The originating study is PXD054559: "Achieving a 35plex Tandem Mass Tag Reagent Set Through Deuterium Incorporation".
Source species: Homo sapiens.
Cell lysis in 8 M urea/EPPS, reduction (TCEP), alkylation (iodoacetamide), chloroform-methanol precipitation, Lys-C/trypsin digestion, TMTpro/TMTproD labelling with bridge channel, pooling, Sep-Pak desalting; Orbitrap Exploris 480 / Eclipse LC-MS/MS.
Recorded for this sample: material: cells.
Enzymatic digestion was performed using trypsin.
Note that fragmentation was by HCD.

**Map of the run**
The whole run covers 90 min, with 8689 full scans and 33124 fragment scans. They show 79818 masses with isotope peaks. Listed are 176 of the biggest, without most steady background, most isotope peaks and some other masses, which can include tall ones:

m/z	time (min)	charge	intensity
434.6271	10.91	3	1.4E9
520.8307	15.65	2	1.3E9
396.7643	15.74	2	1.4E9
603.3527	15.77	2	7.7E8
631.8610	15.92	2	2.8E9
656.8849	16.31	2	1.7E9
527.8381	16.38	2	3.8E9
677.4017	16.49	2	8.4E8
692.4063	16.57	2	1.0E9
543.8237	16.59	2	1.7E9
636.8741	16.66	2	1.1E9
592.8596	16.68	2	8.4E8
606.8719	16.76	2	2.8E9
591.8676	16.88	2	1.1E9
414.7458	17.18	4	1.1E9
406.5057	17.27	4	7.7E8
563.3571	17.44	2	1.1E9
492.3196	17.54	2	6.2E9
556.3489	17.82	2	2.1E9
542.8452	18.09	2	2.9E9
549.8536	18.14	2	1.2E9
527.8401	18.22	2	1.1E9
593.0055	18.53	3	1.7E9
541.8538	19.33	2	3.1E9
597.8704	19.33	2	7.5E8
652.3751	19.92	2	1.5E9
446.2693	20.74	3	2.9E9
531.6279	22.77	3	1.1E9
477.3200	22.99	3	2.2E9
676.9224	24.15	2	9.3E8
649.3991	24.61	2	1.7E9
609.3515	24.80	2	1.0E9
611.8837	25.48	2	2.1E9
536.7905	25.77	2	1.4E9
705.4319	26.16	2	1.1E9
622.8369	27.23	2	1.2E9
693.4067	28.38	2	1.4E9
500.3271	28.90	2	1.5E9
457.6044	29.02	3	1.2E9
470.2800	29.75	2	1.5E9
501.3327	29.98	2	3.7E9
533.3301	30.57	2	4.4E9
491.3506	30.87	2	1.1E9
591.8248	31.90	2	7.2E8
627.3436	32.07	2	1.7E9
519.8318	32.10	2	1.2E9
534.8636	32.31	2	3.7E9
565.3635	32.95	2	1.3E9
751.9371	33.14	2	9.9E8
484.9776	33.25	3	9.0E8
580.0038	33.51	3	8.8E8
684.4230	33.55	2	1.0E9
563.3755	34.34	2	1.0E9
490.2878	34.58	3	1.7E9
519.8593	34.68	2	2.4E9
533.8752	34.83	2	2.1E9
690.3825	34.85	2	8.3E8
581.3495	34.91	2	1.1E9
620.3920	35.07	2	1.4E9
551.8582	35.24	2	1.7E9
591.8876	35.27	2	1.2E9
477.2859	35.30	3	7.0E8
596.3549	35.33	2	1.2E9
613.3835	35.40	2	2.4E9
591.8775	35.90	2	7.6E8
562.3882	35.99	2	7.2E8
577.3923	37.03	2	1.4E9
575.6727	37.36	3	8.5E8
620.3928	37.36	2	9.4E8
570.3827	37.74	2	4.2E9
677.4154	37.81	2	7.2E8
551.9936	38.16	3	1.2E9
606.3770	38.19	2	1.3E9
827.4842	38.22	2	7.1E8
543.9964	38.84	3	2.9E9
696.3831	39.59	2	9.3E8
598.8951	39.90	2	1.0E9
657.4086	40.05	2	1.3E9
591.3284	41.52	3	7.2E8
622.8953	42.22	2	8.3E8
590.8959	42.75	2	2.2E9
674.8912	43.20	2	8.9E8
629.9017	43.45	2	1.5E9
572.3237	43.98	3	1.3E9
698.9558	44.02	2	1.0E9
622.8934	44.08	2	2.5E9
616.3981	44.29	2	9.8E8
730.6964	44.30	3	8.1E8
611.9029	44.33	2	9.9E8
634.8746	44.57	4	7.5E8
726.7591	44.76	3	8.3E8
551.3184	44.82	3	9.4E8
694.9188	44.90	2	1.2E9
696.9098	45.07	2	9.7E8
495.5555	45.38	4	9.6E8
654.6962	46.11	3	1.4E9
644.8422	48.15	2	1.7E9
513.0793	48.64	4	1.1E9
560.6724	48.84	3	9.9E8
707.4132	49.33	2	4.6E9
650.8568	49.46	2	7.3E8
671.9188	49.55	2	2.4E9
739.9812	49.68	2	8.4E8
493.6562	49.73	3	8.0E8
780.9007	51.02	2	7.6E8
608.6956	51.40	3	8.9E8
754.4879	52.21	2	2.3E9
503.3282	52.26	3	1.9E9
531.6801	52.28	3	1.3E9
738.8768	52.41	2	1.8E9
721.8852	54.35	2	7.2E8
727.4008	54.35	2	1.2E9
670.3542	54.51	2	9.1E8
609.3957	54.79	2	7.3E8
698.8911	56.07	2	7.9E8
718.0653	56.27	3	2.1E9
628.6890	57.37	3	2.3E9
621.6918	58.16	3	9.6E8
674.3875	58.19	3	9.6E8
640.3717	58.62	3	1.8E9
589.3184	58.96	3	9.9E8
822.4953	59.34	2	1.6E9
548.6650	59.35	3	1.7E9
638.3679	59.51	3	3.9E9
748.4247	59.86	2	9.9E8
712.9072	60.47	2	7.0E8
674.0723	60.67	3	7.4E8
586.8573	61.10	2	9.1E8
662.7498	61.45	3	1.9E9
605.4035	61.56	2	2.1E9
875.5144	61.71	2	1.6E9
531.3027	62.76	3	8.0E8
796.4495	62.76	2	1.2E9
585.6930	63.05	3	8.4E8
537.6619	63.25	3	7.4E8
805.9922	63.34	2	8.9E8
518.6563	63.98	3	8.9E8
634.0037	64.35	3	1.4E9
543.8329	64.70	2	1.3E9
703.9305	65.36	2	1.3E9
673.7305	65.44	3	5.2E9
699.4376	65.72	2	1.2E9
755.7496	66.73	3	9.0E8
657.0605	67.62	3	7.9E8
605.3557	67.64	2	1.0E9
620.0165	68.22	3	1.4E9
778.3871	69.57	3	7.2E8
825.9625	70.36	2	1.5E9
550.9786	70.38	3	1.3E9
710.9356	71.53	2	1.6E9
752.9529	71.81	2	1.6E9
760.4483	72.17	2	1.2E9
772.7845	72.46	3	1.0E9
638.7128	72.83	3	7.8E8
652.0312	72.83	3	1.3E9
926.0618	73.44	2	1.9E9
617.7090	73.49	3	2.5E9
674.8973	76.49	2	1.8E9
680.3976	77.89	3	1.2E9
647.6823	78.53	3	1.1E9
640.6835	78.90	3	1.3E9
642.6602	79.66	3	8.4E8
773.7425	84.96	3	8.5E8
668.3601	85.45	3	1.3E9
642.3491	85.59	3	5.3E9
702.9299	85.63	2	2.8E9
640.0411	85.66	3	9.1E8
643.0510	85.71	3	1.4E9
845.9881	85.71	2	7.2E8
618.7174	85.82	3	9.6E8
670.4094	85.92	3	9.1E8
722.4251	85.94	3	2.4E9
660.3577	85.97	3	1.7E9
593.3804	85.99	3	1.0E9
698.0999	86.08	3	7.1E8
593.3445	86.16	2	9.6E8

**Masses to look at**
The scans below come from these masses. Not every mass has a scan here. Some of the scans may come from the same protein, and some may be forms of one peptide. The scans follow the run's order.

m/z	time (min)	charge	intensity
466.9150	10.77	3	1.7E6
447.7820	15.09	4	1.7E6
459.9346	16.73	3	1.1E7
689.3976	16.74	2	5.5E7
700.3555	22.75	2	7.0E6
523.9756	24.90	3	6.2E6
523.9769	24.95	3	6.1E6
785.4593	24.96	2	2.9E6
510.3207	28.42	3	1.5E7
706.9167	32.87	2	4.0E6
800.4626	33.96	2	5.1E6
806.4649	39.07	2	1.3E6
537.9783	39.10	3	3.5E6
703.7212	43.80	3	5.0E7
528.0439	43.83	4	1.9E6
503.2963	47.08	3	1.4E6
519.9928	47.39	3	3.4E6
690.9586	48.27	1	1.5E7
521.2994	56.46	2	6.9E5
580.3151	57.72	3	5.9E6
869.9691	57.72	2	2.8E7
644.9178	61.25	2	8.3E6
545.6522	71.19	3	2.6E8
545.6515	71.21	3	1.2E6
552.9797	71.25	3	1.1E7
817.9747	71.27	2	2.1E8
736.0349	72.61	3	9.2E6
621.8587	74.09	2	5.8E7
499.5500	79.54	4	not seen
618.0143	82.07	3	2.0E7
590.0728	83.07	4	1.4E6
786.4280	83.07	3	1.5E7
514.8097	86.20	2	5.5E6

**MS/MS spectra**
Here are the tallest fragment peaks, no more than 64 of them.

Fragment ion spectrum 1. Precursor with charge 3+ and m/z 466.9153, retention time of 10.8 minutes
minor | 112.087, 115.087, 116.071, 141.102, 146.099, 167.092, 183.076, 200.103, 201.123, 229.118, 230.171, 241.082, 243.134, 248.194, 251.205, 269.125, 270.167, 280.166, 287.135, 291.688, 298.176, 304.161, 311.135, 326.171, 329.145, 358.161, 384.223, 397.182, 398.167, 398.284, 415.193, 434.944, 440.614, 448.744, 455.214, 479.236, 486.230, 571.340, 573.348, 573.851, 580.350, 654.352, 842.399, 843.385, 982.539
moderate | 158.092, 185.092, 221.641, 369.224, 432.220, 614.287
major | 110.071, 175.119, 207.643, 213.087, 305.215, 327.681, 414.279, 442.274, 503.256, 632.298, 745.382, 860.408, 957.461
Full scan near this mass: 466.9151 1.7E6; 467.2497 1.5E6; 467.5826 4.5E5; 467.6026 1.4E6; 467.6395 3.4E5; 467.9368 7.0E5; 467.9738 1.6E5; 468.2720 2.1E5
Proposed peptide: (tmtpro)-HPDIEAQER
Confidence: 99%
Protein: Lanosterol synthase (LSS, P48449)
Peak assignments:
110.071: immonium H
112.087: immonium R-NH3
158.092: y1-NH3
175.119: y1
185.092: internal PD-CO
200.103: internal AQ
201.123: internal DI-CO
213.087: internal PD
221.641: b1²⁺
229.118: internal DI
243.134: internal IE
270.167: b2²⁺
287.135: y2-NH3
304.161: y2
305.215: intact tag
311.135: internal EAQ-H2O
326.171: internal PDI
327.681: b3²⁺
329.145: internal EAQ
358.161: internal DIE
384.223: b4²⁺
414.279: a1
415.193: y3-NH3
432.220: y3
442.274: b1
448.744: b5²⁺
455.214: internal PDIE
479.236: y8²⁺
486.230: y4-NH3
503.256: y4
614.287: y5-H2O
632.298: y5
654.352: b3
745.382: y6
842.399: y7-H2O
843.385: y7-NH3
860.408: y7
957.461: y8

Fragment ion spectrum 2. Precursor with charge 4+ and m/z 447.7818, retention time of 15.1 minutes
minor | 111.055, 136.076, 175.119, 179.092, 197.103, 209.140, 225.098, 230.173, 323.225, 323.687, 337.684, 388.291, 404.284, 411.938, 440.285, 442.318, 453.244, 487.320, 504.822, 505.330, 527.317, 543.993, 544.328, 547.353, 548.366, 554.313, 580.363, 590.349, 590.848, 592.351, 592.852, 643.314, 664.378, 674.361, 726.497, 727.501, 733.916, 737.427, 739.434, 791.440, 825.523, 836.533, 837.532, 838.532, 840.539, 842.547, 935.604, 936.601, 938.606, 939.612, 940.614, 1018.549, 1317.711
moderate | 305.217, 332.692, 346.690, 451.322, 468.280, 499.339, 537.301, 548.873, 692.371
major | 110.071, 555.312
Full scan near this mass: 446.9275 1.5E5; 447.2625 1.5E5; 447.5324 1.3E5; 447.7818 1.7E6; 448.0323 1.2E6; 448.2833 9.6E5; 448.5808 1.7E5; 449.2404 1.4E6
Proposed peptide: (tmtpro)-YSHVNK(tmtpro)K(tmtpro)
Confidence: 99%
Protein: Structural maintenance of chromosomes protein 3 (SMC3, Q9UQE7)
Peak assignments:
110.071: immonium H
136.076: immonium Y
197.103: internal SH-CO
225.098: internal SH
305.217: intact tag
337.684: b3-H2O²⁺
346.690: b3²⁺
411.938: y5³⁺
440.285: a1
442.318: y2²⁺
451.322: y1
453.244: b5²⁺
468.280: b1
499.339: y3²⁺
527.317: a2
537.301: b2-H2O
547.353: internal NK(tmtpro)
548.873: y4²⁺
555.312: b2
664.378: a3
674.361: b3-H2O
692.371: b3
791.440: b4

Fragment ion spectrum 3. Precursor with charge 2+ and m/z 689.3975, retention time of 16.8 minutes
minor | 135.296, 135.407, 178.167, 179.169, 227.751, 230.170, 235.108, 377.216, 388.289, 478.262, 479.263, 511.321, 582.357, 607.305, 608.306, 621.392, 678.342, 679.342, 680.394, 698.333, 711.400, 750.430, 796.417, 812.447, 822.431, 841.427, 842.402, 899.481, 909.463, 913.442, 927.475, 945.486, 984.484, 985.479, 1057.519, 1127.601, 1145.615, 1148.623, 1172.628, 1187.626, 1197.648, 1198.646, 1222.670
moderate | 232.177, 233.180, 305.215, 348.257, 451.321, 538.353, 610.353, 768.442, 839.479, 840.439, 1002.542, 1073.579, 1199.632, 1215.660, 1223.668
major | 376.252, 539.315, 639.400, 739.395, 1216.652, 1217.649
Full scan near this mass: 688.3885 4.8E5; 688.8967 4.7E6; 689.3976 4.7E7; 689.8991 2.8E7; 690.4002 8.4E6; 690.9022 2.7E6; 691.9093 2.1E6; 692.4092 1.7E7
Proposed peptide: (tmtpro)-AYAETSK(tmtpro)
Confidence: 99%
Protein: Melanoma-associated antigen B2 (MAGEB2, O15479)
Peak assignments:
235.108: internal YA
305.215: intact tag
348.257: a1
376.252: b1
451.321: y1
511.321: a2
538.353: y2
539.315: b2
582.357: a3
610.353: b3
621.392: y3-H2O
639.400: y3
680.394: precursor-H2O²⁺
711.400: a4
739.395: b4
750.430: y4-H2O
768.442: y4
812.447: a5
822.431: b5-H2O
839.479: y5
840.439: b5
899.481: a6
909.463: b6-H2O
927.475: b6
1002.542: y6

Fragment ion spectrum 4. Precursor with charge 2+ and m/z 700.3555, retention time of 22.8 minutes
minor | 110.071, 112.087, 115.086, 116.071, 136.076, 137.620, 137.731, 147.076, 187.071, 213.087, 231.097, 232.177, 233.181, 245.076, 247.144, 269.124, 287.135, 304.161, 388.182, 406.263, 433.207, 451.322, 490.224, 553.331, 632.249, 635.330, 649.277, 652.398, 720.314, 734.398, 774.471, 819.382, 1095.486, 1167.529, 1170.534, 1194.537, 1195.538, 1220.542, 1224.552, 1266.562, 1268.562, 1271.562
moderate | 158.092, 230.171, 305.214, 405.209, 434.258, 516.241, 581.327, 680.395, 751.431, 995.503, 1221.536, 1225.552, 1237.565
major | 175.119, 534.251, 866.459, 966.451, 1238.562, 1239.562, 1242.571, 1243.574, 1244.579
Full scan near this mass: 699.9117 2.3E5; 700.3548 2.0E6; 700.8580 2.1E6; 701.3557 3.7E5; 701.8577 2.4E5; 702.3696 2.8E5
Proposed peptide: (tmtpro)-EFVADETER
Confidence: 99%
Protein: Ribosomal protein S6 kinase alpha-5 (RPS6KA5, O75582)
Peak assignments:
112.087: immonium R-NH3
158.092: y1-NH3
175.119: y1
187.071: internal AD
213.087: internal ET-H2O
231.097: internal ET
245.076: internal DE
247.144: internal FV
287.135: y2-NH3
304.161: y2
305.214: intact tag
388.182: y3-NH3
405.209: y3
406.263: a1
433.207: internal FVAD
434.258: b1
516.241: y4-H2O
534.251: y4
553.331: a2
581.327: b2
632.249: y5-NH3
649.277: y5
652.398: a3
680.395: b3
720.314: y6
751.431: b4
819.382: y7
866.459: b5
966.451: y8
995.503: b6

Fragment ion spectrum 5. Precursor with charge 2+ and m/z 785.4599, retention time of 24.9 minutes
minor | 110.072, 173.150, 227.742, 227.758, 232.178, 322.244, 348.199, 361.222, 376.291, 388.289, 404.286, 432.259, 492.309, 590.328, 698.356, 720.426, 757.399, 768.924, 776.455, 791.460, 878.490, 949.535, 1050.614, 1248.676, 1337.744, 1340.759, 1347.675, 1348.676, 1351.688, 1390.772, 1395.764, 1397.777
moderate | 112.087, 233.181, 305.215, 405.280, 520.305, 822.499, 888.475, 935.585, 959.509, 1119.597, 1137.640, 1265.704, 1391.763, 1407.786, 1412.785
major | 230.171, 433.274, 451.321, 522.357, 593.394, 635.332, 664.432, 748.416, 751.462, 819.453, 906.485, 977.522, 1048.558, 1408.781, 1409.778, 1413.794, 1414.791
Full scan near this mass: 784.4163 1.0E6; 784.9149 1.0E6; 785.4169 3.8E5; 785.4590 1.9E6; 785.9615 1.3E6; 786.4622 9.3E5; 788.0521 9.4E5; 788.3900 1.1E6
Proposed peptide: (tmtpro)-QSDLASAAAK(tmtpro)
Confidence: 99%
Protein: Integrator complex subunit 4 (INTS4, Q96HW7)
Peak assignments:
305.215: intact tag
405.280: a1
433.274: b1
451.321: y1
492.309: a2
520.305: b2
522.357: y2
593.394: y3
635.332: b3
664.432: y4
720.426: a4
748.416: b4
751.462: y5
776.455: precursor-H2O²⁺
791.460: a5
819.453: b5
822.499: y6
878.490: a6
888.475: b6-H2O
906.485: b6
935.585: y7
959.509: b7-H2O
977.522: b7
1048.558: b8
1050.614: y8
1119.597: b9
1137.640: y9

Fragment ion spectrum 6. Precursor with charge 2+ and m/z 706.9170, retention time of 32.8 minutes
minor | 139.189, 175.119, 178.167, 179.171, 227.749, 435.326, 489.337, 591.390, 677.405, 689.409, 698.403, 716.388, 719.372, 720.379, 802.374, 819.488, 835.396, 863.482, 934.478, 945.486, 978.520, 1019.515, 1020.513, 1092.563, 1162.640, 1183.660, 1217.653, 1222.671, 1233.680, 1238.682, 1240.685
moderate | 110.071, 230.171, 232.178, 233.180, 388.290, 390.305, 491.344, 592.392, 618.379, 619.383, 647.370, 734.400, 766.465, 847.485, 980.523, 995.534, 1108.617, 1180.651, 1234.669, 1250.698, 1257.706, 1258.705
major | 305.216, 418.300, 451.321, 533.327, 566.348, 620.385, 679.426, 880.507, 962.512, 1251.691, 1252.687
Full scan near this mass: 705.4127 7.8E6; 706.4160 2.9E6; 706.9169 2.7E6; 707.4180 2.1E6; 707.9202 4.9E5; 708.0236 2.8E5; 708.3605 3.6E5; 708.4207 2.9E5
Proposed peptide: (tmtpro)-LDNSIDK(tmtpro)
Confidence: 80%
Not ruled out: (tmtpro)-IDNSLDK(tmtpro) [20%]
These differ only by I and L, which have the same mass.
Protein: Structural maintenance of chromosomes protein 3 (SMC3, Q9UQE7) (or a close relative)
Peak assignments for the leading candidate:
305.216: intact tag
390.305: a1
418.300: b1
451.321: y1
533.327: b2
566.348: y2
647.370: b3
679.426: y3
698.403: precursor-NH3²⁺
716.388: b4-H2O
734.400: b4
766.465: y4
819.488: a5
847.485: b5
863.482: y5-NH3
880.507: y5
945.486: b6-NH3
962.512: b6
995.534: y6

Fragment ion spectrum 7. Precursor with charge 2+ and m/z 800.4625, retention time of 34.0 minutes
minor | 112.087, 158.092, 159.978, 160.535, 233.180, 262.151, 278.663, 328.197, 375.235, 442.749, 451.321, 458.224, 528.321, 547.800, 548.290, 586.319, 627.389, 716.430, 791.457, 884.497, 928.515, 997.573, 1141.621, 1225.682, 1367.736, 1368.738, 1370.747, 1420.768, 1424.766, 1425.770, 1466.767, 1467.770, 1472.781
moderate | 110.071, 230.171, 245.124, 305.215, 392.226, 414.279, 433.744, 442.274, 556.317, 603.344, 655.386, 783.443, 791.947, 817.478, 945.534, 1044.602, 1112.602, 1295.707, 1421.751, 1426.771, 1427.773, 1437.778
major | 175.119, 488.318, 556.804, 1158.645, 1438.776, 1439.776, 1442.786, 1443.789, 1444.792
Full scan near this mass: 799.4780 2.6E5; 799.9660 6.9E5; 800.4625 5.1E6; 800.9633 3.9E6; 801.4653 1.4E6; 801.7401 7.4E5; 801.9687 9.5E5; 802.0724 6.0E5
Proposed peptide: (tmtpro)-HNVQTLDIISR
Confidence: 99%
Protein: Amidophosphoribosyltransferase (PPAT, Q06203)
Peak assignments:
110.071: immonium H
112.087: immonium R-NH3
158.092: y1-NH3
175.119: y1
245.124: y2-NH3
262.151: y2
305.215: intact tag
375.235: y3
414.279: a1
433.744: b5-H2O²⁺
442.274: b1
442.749: b5²⁺
458.224: internal QTLD
488.318: y4
528.321: a2
547.800: b7-H2O²⁺
548.290: b7-NH3²⁺
556.317: b2
556.804: b7²⁺
586.319: y5-NH3
603.344: y5
627.389: a3
655.386: b3
716.430: y6
783.443: b4
791.457: precursor-H2O²⁺
791.947: precursor-NH3²⁺
817.478: y7
884.497: b5
928.515: y8-NH3
945.534: y8
997.573: b6
1044.602: y9
1112.602: b7
1141.621: y10-NH3
1158.645: y10
1225.682: b8

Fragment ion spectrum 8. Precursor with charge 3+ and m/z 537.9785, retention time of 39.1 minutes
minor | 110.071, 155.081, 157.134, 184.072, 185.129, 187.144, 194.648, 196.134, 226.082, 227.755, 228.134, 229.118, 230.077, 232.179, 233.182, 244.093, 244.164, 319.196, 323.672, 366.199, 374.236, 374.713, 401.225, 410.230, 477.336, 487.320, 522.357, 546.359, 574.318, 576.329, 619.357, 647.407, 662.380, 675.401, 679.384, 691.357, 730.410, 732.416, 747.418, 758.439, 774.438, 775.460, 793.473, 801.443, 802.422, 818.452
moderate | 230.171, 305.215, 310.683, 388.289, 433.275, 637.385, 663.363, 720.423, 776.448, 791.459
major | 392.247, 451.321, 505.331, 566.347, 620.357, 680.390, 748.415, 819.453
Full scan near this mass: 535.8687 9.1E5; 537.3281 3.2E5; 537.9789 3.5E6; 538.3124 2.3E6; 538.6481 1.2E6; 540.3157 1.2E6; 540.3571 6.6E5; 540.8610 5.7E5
Proposed peptide: (tmtpro)-SLDQAINDK(tmtpro)
Confidence: 99%
Protein: Structural maintenance of chromosomes protein 3 (SMC3, Q9UQE7)
Peak assignments:
157.134: internal AI-CO
185.129: internal AI
228.134: internal IN
229.118: internal LD
230.077: internal ND
244.093: internal DQ
305.215: intact tag
392.247: b1
451.321: y1
477.336: a2
487.320: b2-H2O
505.331: b2
566.347: y2
620.357: b3
662.380: y3-H2O
663.363: y3-NH3
680.390: y3
720.423: a4
730.410: b4-H2O
748.415: b4
775.460: y4-H2O
776.448: y4-NH3
791.459: a5
793.473: y4
801.443: b5-H2O
802.422: b5-NH3
819.453: b5

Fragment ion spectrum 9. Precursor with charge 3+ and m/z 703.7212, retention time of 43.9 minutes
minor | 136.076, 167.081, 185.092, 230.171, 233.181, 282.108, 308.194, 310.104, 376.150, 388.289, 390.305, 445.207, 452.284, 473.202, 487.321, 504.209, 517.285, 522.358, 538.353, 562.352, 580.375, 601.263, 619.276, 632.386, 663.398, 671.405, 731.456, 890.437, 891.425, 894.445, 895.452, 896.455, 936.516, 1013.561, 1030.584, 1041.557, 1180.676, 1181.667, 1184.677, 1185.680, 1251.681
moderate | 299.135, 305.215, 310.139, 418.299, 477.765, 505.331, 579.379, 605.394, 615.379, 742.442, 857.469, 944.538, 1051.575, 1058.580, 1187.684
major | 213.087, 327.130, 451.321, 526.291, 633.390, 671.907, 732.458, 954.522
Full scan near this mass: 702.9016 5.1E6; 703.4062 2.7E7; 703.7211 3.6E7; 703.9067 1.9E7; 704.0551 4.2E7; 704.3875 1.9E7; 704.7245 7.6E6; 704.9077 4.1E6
Proposed peptide: (tmtpro)-LSQVPDNPPDYQK(tmtpro)
Confidence: 99%
Protein: Lanosterol synthase (LSS, P48449)
Peak assignments:
136.076: immonium Y
185.092: internal PD-CO
213.087: internal PD
305.215: intact tag
310.139: internal PPD
327.130: internal PDN
376.150: internal PDY
390.305: a1
418.299: b1
451.321: y1
473.202: internal PPDY
477.765: y5²⁺
487.321: b2-H2O
504.209: internal PDYQ
505.331: b2
517.285: y6-H2O²⁺
526.291: y6²⁺
562.352: y2-NH3
579.379: y2
601.263: internal PPDYQ
605.394: a3
615.379: b3-H2O
633.390: b3
732.458: b4
742.442: y3
857.469: y4
936.516: y5-H2O
944.538: b6
954.522: y5
1030.584: a7
1041.557: b7-NH3
1051.575: y6
1058.580: b7

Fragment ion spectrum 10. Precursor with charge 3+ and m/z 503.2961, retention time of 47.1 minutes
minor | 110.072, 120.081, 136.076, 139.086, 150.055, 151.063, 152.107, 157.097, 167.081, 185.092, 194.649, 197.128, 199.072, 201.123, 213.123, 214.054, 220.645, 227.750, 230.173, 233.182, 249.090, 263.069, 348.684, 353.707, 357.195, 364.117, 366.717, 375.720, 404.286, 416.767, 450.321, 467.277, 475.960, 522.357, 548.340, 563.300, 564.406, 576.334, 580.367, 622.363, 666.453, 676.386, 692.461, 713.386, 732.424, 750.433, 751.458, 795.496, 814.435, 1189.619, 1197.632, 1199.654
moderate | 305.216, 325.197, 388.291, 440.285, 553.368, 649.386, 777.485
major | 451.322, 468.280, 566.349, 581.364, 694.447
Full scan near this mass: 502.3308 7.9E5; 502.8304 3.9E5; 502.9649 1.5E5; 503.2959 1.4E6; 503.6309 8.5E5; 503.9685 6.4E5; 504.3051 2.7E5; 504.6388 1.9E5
Proposed peptide: (tmtpro)-YLLTM(ox)DK(tmtpro)
Confidence: 99%
Protein: SUMO-activating enzyme subunit 2 (UBA2, Q9UBT2)
Peak assignments:
136.076: immonium Y
249.090: internal TM(ox)
263.069: internal M(ox)D
305.216: intact tag
325.197: y3-CH4SO²⁺
348.684: y3-NH3²⁺
357.195: y3²⁺
364.117: internal TM(ox)D
440.285: a1
451.322: y1
468.280: b1
548.340: y2-H2O
553.368: a2
566.349: y2
581.364: b2
649.386: y3-CH4SO
666.453: a3
694.447: b3
713.386: y3
750.433: y4-CH4SO
777.485: b4-H2O
795.496: b4
814.435: y4

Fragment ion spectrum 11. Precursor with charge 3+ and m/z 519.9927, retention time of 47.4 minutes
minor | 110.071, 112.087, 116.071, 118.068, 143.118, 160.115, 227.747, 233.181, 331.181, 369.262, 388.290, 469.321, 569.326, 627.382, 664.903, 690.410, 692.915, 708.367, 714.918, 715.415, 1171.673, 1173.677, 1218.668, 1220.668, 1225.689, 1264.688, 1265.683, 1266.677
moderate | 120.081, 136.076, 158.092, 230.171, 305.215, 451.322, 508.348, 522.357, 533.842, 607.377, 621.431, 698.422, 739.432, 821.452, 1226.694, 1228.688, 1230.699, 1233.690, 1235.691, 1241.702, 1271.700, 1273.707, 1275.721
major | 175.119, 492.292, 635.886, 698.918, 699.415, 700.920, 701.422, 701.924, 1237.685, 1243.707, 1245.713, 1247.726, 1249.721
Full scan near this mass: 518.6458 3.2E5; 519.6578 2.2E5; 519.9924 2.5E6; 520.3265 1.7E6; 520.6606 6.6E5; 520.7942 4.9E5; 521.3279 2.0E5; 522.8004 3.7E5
Proposed peptide: (tmtpro)-K(tmtpro)LSEFGIR
Confidence: 99%
Protein: SUMO-activating enzyme subunit 2 (UBA2, Q9UBT2)
Peak assignments:
112.087: immonium R-NH3
120.081: immonium F
158.092: y1-NH3
175.119: y1
305.215: intact tag
369.262: b1²⁺
469.321: b3²⁺
492.292: y4
533.842: b4²⁺
607.377: b5²⁺
635.886: b6²⁺
708.367: y6
821.452: y7

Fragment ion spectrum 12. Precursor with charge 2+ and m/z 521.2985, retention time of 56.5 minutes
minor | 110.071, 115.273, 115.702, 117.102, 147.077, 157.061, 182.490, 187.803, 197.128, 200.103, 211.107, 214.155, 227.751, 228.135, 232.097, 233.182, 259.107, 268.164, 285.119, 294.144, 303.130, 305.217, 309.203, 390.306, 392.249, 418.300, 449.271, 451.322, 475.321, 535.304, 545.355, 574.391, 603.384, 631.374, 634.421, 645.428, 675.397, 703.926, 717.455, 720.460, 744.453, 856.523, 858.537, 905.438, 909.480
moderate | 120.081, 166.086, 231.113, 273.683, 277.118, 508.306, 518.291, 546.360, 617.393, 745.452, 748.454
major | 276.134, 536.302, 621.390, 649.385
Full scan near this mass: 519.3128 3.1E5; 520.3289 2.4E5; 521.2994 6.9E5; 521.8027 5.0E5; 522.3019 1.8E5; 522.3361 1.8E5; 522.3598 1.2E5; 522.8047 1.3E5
Proposed peptide: (tmtpro)-SGSLVQF
Confidence: 99%
Protein: Melanoma-associated antigen B2 (MAGEB2, O15479)
Peak assignments:
120.081: immonium F
166.086: y1
228.135: internal VQ
276.134: y2-H2O
277.118: y2-NH3
294.144: y2
305.217: intact tag
392.249: b1
449.271: b2
508.306: a3
518.291: b3-H2O
536.302: b3
621.390: a4
631.374: b4-H2O
649.385: b4
720.460: a5
748.454: b5

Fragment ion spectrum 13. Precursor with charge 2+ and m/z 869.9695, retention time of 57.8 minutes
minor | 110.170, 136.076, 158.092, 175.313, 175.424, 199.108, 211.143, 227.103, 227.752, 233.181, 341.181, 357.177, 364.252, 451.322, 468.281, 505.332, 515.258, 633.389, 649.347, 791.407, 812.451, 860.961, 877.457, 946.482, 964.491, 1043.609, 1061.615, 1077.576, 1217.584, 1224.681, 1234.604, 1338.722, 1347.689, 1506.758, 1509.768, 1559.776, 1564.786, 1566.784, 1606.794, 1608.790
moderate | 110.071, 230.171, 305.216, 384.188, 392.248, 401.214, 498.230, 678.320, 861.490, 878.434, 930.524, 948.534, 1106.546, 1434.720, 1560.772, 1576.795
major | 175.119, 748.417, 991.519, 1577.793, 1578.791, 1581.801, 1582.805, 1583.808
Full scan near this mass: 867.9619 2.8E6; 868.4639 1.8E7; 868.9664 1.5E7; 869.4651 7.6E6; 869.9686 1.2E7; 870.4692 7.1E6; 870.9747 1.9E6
Proposed peptide: (tmtpro)-SLQDLSIYNPER
Confidence: 99%
Protein: Insulin-like growth factor 2 mRNA-binding protein 2 (IGF2BP2, Q9Y6M1)
Peak assignments:
136.076: immonium Y
158.092: y1-NH3
175.119: y1
199.108: internal PE-CO
227.103: internal PE
305.216: intact tag
357.177: internal LQD
364.252: a1
384.188: y3-NH3
392.248: b1
401.214: y3
498.230: y4-NH3
505.332: b2
515.258: y4
633.389: b3
678.320: y5
748.417: b4
791.407: y6
860.961: precursor-H2O²⁺
878.434: y7
930.524: b6-H2O
948.534: b6
991.519: y8
1043.609: b7-H2O
1061.615: b7
1106.546: y9
1217.584: y10-NH3
1224.681: b8
1234.604: y10
1338.722: b9
1347.689: y11

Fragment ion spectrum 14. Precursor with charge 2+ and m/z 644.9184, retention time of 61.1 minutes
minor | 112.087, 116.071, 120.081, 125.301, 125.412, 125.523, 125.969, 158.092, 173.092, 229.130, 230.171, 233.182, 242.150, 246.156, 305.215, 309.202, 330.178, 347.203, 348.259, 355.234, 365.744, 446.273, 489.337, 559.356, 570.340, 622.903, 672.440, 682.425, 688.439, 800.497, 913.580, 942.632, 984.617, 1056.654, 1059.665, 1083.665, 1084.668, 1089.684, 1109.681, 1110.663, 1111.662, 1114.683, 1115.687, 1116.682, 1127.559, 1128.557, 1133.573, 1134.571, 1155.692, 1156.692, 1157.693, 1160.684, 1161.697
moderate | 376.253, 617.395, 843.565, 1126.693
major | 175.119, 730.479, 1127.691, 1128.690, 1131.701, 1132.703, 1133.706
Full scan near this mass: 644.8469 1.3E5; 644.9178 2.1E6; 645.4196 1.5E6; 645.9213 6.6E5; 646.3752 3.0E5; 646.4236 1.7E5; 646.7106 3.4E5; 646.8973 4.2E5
Proposed peptide: (tmtpro)-ALQLIVTAR
Confidence: 99%
Protein: Integrator complex subunit 4 (INTS4, Q96HW7)
Peak assignments:
112.087: immonium R-NH3
158.092: y1-NH3
175.119: y1
229.130: y2-NH3
246.156: y2
305.215: intact tag
330.178: y3-NH3
347.203: y3
348.259: a1
355.234: internal LQL
376.253: b1
446.273: y4
489.337: b2
559.356: y5
617.395: b3
672.440: y6
730.479: b4
800.497: y7
843.565: b5
913.580: y8
942.632: b6

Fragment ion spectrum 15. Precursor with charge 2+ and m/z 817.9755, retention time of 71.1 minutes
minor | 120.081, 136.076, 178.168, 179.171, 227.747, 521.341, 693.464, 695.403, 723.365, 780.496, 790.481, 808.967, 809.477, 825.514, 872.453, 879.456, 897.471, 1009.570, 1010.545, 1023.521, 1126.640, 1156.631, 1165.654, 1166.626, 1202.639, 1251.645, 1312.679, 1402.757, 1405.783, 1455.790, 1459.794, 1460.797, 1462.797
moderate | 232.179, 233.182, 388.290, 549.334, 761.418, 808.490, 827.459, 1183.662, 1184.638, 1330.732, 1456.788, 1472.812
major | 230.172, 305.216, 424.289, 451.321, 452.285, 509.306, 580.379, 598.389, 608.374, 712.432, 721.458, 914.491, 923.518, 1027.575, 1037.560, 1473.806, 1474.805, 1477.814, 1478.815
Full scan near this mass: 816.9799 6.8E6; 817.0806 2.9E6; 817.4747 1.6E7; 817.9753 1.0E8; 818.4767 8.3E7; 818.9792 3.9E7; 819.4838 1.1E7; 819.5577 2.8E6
Proposed peptide: (tmtpro)-FGVLSDNFK(tmtpro)
Confidence: 99%
Protein: Amidophosphoribosyltransferase (PPAT, Q06203)
Peak assignments:
120.081: immonium F
305.216: intact tag
424.289: a1
451.321: y1
452.285: b1
509.306: b2
580.379: a3
598.389: y2
608.374: b3
693.464: a4
695.403: y3-NH3
712.432: y3
721.458: b4
780.496: a5
790.481: b5-H2O
808.490: b5
808.967: precursor-H2O²⁺
827.459: y4
897.471: y5-NH3
914.491: y5
923.518: b6
1009.570: y6-H2O
1010.545: y6-NH3
1027.575: y6
1037.560: b7
1126.640: y7
1156.631: a8
1165.654: y8-H2O
1166.626: b8-H2O
1183.662: y8
1184.638: b8

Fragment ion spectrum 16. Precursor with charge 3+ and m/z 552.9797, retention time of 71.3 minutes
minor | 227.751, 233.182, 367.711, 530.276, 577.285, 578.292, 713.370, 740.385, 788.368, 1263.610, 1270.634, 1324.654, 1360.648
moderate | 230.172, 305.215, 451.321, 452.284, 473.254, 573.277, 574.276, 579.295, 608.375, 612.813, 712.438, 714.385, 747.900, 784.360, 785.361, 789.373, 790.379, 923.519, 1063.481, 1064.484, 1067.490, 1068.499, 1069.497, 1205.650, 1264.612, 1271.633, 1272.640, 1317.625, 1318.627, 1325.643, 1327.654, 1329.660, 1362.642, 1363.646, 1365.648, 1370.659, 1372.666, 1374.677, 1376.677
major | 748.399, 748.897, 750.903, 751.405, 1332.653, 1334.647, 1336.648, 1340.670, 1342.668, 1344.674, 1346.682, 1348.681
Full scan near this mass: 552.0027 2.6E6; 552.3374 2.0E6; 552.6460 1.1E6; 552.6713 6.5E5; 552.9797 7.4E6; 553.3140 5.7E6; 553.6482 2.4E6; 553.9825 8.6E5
Proposed peptide: (tmtpro)-FGVLSDNFK(tmtpro) and a sodium ion in place of a proton (+21.982 Da), position not fixed by the fragments
Confidence: 30%
Protein: Amidophosphoribosyltransferase (PPAT, Q06203), if the peptide is right
Peak assignments:
305.215: intact tag
451.321: y1
452.284: b1
608.375: b3
712.438: y3
1205.650: y8

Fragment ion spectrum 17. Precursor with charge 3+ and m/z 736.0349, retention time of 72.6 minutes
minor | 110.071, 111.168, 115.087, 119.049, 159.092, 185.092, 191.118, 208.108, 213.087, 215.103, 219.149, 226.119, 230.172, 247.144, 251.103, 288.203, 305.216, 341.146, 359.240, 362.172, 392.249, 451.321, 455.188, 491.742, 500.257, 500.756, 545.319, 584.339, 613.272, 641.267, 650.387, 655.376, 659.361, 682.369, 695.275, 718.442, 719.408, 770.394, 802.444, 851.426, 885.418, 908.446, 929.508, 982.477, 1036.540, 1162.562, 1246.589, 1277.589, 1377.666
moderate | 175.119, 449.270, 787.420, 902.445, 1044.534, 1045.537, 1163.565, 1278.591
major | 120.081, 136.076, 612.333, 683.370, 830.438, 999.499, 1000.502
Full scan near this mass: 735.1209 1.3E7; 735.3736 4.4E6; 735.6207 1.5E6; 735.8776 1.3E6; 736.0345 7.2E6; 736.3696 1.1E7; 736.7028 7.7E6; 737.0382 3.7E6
Proposed peptide: (tmtpro)-SGYAFVDYPDQNWAIR
Confidence: 99%
Protein: Insulin-like growth factor 2 mRNA-binding protein 2 (IGF2BP2, Q9Y6M1)
Peak assignments:
120.081: immonium F
136.076: immonium Y
159.092: immonium W
175.119: y1
185.092: internal PD-CO
213.087: internal PD
215.103: internal VD
219.149: internal FV-CO
247.144: internal FV
288.203: y2
305.216: intact tag
341.146: internal PDQ
359.240: y3
362.172: internal FVD
392.249: b1
449.270: b2
455.188: internal PDQN
491.742: y8-NH3²⁺
500.257: y8²⁺
500.756: y8²⁺+i
545.319: y4
584.339: a3
612.333: b3
641.267: internal PDQNW
655.376: a4
659.361: y5
683.370: b4
770.394: y6-NH3
787.420: y6
802.444: a5
830.438: b5
885.418: y7-NH3
902.445: y7
929.508: b6
982.477: y8-NH3
999.499: y8
1000.502: y8+i
1044.534: b7
1045.537: b7+i
1162.562: y9
1277.589: y10

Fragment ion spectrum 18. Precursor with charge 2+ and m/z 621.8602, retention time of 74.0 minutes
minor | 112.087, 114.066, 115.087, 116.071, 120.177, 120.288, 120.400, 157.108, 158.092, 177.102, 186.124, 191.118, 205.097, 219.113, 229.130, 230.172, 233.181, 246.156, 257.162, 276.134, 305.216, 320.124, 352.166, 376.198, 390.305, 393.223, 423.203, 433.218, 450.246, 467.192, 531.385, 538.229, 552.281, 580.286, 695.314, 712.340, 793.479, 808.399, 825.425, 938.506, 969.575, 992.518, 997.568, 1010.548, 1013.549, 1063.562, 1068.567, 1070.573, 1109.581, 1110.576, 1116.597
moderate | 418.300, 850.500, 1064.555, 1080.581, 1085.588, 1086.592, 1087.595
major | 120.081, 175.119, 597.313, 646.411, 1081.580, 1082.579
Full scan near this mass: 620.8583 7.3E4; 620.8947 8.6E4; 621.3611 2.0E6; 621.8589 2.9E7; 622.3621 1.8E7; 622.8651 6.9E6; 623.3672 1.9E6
Proposed peptide: (tmtpro)-IIDFGFAR
Confidence: 99%
Protein: Ribosomal protein S6 kinase alpha-5 (RPS6KA5, O75582) (or a close relative)
Peak assignments:
112.087: immonium R-NH3
120.081: immonium F
157.108: y1-H2O
158.092: y1-NH3
175.119: y1
177.102: internal FG-CO
191.118: internal FA-CO
205.097: internal FG
219.113: internal FA
229.130: y2-NH3
246.156: y2
276.134: internal GFA
305.216: intact tag
320.124: internal DFG
352.166: internal FGF
376.198: y3-NH3
390.305: a1
393.223: y3
418.300: b1
423.203: internal FGFA
433.218: y4-NH3
450.246: y4
467.192: internal DFGF
531.385: b2
580.286: y5-NH3
597.313: y5
646.411: b3
695.314: y6-NH3
712.340: y6
793.479: b4
808.399: y7-NH3
825.425: y7
850.500: b5
969.575: a6
997.568: b6

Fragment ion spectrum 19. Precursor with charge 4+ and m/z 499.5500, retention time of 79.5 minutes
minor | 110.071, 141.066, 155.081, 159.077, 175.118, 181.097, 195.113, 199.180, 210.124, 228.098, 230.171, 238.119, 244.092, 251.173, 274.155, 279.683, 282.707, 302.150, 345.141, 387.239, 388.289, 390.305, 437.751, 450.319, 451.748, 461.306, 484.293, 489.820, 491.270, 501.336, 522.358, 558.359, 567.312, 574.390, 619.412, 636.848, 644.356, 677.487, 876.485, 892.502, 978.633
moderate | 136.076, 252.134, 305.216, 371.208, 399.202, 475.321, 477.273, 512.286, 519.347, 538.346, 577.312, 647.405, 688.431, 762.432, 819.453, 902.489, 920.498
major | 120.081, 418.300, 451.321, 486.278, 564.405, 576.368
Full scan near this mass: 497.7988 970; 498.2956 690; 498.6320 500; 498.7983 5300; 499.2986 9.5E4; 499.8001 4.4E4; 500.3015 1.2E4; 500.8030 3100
Proposed peptide: (tmtpro)-LTGADGTPPGFLLK(tmtpro)
Confidence: 99%
Protein: Mitochondrial 2-oxoglutarate/malate carrier protein (SLC25A11, Q02978)
Peak assignments:
120.081: immonium F
141.066: internal TG-H2O
155.081: internal PG
159.077: internal TG
195.113: internal PP
244.092: internal GAD
252.134: internal PPG
282.707: y2²⁺
302.150: internal PGF
305.216: intact tag
345.141: internal TGAD
390.305: a1
399.202: internal PPGF
418.300: b1
451.321: y1
489.820: y6²⁺
501.336: b2-H2O
512.286: internal PPGFL
519.347: b2
538.346: y7²⁺
558.359: b3-H2O
564.405: y2
576.368: b3
619.412: a4
647.405: b4
677.487: y3
762.432: b5
819.453: b6
892.502: a7
902.489: b7-H2O
920.498: b7
978.633: y6

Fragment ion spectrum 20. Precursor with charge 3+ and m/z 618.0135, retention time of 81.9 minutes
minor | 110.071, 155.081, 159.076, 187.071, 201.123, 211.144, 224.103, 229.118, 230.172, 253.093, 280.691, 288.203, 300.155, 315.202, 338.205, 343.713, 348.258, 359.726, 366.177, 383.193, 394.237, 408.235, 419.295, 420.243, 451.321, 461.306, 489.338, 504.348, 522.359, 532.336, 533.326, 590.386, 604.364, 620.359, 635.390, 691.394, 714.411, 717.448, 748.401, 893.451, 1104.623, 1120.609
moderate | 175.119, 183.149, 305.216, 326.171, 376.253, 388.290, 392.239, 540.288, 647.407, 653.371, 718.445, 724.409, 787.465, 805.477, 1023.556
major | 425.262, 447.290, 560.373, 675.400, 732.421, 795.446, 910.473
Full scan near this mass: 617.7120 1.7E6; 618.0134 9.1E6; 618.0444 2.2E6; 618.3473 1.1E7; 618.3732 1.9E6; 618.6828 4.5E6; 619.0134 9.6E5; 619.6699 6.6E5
Proposed peptide: (tmtpro)-AALDGPLDAALDHLR
Confidence: 99%
Protein: Kinesin-like protein KIF1A (KIF1A, Q12756)
Peak assignments:
110.071: immonium H
155.081: internal GP
159.076: internal DA-CO
175.119: y1
183.149: internal PL-CO
187.071: internal DA
201.123: internal LD-CO
211.144: internal PL
229.118: internal LD
253.093: internal DH
288.203: y2
300.155: internal ALD
305.216: intact tag
326.171: internal PLD
348.258: a1
366.177: internal LDH
376.253: b1
383.193: internal LDGP
408.235: y3-NH3
419.295: a2
425.262: y3
447.290: b2
540.288: y4
560.373: b3
647.407: a4
653.371: y5
675.400: b4
714.411: b5-H2O
724.409: y6
732.421: b5
795.446: y7
893.451: y8-NH3
910.473: y8
1023.556: y9
1120.609: y10

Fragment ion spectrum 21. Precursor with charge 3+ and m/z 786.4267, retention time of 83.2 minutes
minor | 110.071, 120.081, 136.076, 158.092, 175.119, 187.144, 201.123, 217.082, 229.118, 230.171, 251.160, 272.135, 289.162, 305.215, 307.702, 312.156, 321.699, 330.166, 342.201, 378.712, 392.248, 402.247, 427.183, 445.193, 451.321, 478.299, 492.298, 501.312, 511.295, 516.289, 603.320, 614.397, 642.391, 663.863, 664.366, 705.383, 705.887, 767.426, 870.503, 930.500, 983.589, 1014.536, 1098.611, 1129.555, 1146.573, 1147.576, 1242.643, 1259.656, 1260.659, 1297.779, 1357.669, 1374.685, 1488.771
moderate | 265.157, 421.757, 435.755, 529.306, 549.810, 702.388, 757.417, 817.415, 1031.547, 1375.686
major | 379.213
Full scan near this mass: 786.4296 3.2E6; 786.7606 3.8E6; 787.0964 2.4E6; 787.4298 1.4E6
Proposed peptide: (tmtpro)-SHIDLIDLDTIDVSNLNR
Confidence: 99%
Protein: SUMO-activating enzyme subunit 2 (UBA2, Q9UBT2)
Peak assignments:
110.071: immonium H
158.092: y1-NH3
175.119: y1
201.123: internal ID-CO
217.082: internal DT
229.118: internal ID
265.157: b2²⁺
272.135: y2-NH3
289.162: y2
305.215: intact tag
312.156: internal LDT-H2O
321.699: b3²⁺
330.166: internal LDT
342.201: internal IDL
379.213: b4²⁺
392.248: b1
402.247: y3
435.755: b5²⁺
445.193: internal DLDT
492.298: b6²⁺
501.312: a2
511.295: b2-H2O
516.289: y4
529.306: b2
549.810: b7²⁺
603.320: y5
614.397: a3
642.391: b3
663.863: b9²⁺
664.366: b9²⁺+i
702.388: y6
705.383: b10-H2O²⁺
705.887: b10-H2O²⁺+i
757.417: b4
817.415: y7
870.503: b5
930.500: y8
983.589: b6
1031.547: y9
1098.611: b7
1129.555: y10-NH3
1146.573: y10
1147.576: y10+i
1242.643: y11-NH3
1259.656: y11
1260.659: y11+i
1357.669: y12-NH3
1374.685: y12
1375.686: y12+i

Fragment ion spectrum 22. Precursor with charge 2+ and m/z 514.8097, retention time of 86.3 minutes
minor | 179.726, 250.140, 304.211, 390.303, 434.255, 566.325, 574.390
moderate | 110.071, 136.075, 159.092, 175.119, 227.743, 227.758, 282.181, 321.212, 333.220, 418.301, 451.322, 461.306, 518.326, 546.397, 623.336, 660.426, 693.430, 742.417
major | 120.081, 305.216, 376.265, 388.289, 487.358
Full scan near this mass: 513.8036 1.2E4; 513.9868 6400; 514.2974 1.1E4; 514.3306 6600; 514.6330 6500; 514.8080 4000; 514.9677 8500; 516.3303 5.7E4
Proposed peptide: unidentified

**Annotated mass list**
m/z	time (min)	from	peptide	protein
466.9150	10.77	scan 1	(tmtpro)-HPDIEAQER	LSS
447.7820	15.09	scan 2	(tmtpro)-YSHVNK(tmtpro)K(tmtpro)	SMC3
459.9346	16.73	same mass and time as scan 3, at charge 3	(tmtpro)-AYAETSK(tmtpro)	MAGEB2
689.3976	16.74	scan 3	(tmtpro)-AYAETSK(tmtpro)	MAGEB2
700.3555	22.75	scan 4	(tmtpro)-EFVADETER	RPS6KA5
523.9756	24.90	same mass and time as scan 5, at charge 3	(tmtpro)-QSDLASAAAK(tmtpro)	INTS4
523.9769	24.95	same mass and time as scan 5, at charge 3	(tmtpro)-QSDLASAAAK(tmtpro)	INTS4
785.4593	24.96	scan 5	(tmtpro)-QSDLASAAAK(tmtpro)	INTS4
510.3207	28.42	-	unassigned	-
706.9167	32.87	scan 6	(tmtpro)-LDNSIDK(tmtpro) (I or L uncertain)	SMC3 (or a close relative)
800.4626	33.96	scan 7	(tmtpro)-HNVQTLDIISR	PPAT
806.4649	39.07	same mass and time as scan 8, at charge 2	(tmtpro)-SLDQAINDK(tmtpro)	SMC3
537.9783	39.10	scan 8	(tmtpro)-SLDQAINDK(tmtpro)	SMC3
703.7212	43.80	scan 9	(tmtpro)-LSQVPDNPPDYQK(tmtpro)	LSS
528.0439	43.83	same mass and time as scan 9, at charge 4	(tmtpro)-LSQVPDNPPDYQK(tmtpro)	LSS
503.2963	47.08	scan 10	(tmtpro)-YLLTM(ox)DK(tmtpro)	UBA2
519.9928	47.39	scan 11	(tmtpro)-K(tmtpro)LSEFGIR	UBA2
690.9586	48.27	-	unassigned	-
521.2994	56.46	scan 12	(tmtpro)-SGSLVQF	MAGEB2
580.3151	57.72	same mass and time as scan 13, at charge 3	(tmtpro)-SLQDLSIYNPER	IGF2BP2
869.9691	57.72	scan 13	(tmtpro)-SLQDLSIYNPER	IGF2BP2
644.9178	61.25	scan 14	(tmtpro)-ALQLIVTAR	INTS4
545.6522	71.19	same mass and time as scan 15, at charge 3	(tmtpro)-FGVLSDNFK(tmtpro)	PPAT
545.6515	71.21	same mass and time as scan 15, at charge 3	(tmtpro)-FGVLSDNFK(tmtpro)	PPAT
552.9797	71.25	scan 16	(tmtpro)-FGVLSDNFK(tmtpro) with a sodium ion in place of a proton (+21.982 Da); the site is not settled (only a guess)	PPAT, if the peptide is right
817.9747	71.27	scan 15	(tmtpro)-FGVLSDNFK(tmtpro)	PPAT
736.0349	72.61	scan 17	(tmtpro)-SGYAFVDYPDQNWAIR	IGF2BP2
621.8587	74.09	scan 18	(tmtpro)-IIDFGFAR	RPS6KA5 (or a close relative)
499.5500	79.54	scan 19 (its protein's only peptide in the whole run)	(tmtpro)-LTGADGTPPGFLLK(tmtpro)	SLC25A11 (rests on one peptide)
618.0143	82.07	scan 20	(tmtpro)-AALDGPLDAALDHLR	KIF1A
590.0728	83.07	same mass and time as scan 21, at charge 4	(tmtpro)-SHIDLIDLDTIDVSNLNR	UBA2
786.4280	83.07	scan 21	(tmtpro)-SHIDLIDLDTIDVSNLNR	UBA2
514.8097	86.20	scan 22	unassigned	-

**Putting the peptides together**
- Scans 1 and 9: 2 peptides of Lanosterol synthase (LSS, P48449). These scans cover residues 420-432 and 664-672 of its 732 residues.
- Scans 2, 6 and 8: 3 peptides of Structural maintenance of chromosomes protein 3 (SMC3, Q9UQE7). These scans cover residues 401-409, 883-889 and 979-985 of its 1217 residues. 1 of the peptides could also come from a close relative.
- Scans 3 and 12: 2 peptides of Melanoma-associated antigen B2 (MAGEB2, O15479). These scans cover residues 115-121 and 279-285 of its 319 residues.
- Scans 4 and 18: 2 peptides of Ribosomal protein S6 kinase alpha-5 (RPS6KA5, O75582). These scans cover residues 201-209 and 563-570 of its 802 residues. 1 of the peptides could also come from a close relative.
- Scans 5 and 14: 2 peptides of Integrator complex subunit 4 (INTS4, Q96HW7). These scans cover residues 689-698 and 731-739 of its 963 residues.
- Scans 7 and 15: 2 peptides of Amidophosphoribosyltransferase (PPAT, Q06203). These scans cover residues 261-271 and 373-381 of its 517 residues. Scan 16 may belong here too.
- Scans 10, 11 and 21: 3 peptides of SUMO-activating enzyme subunit 2 (UBA2, Q9UBT2). These scans cover residues 42-59, 265-271 and 505-512 of its 640 residues.
- Scans 13 and 17: 2 peptides of Insulin-like growth factor 2 mRNA-binding protein 2 (IGF2BP2, Q9Y6M1). These scans cover residues 38-53 and 312-323 of its 599 residues.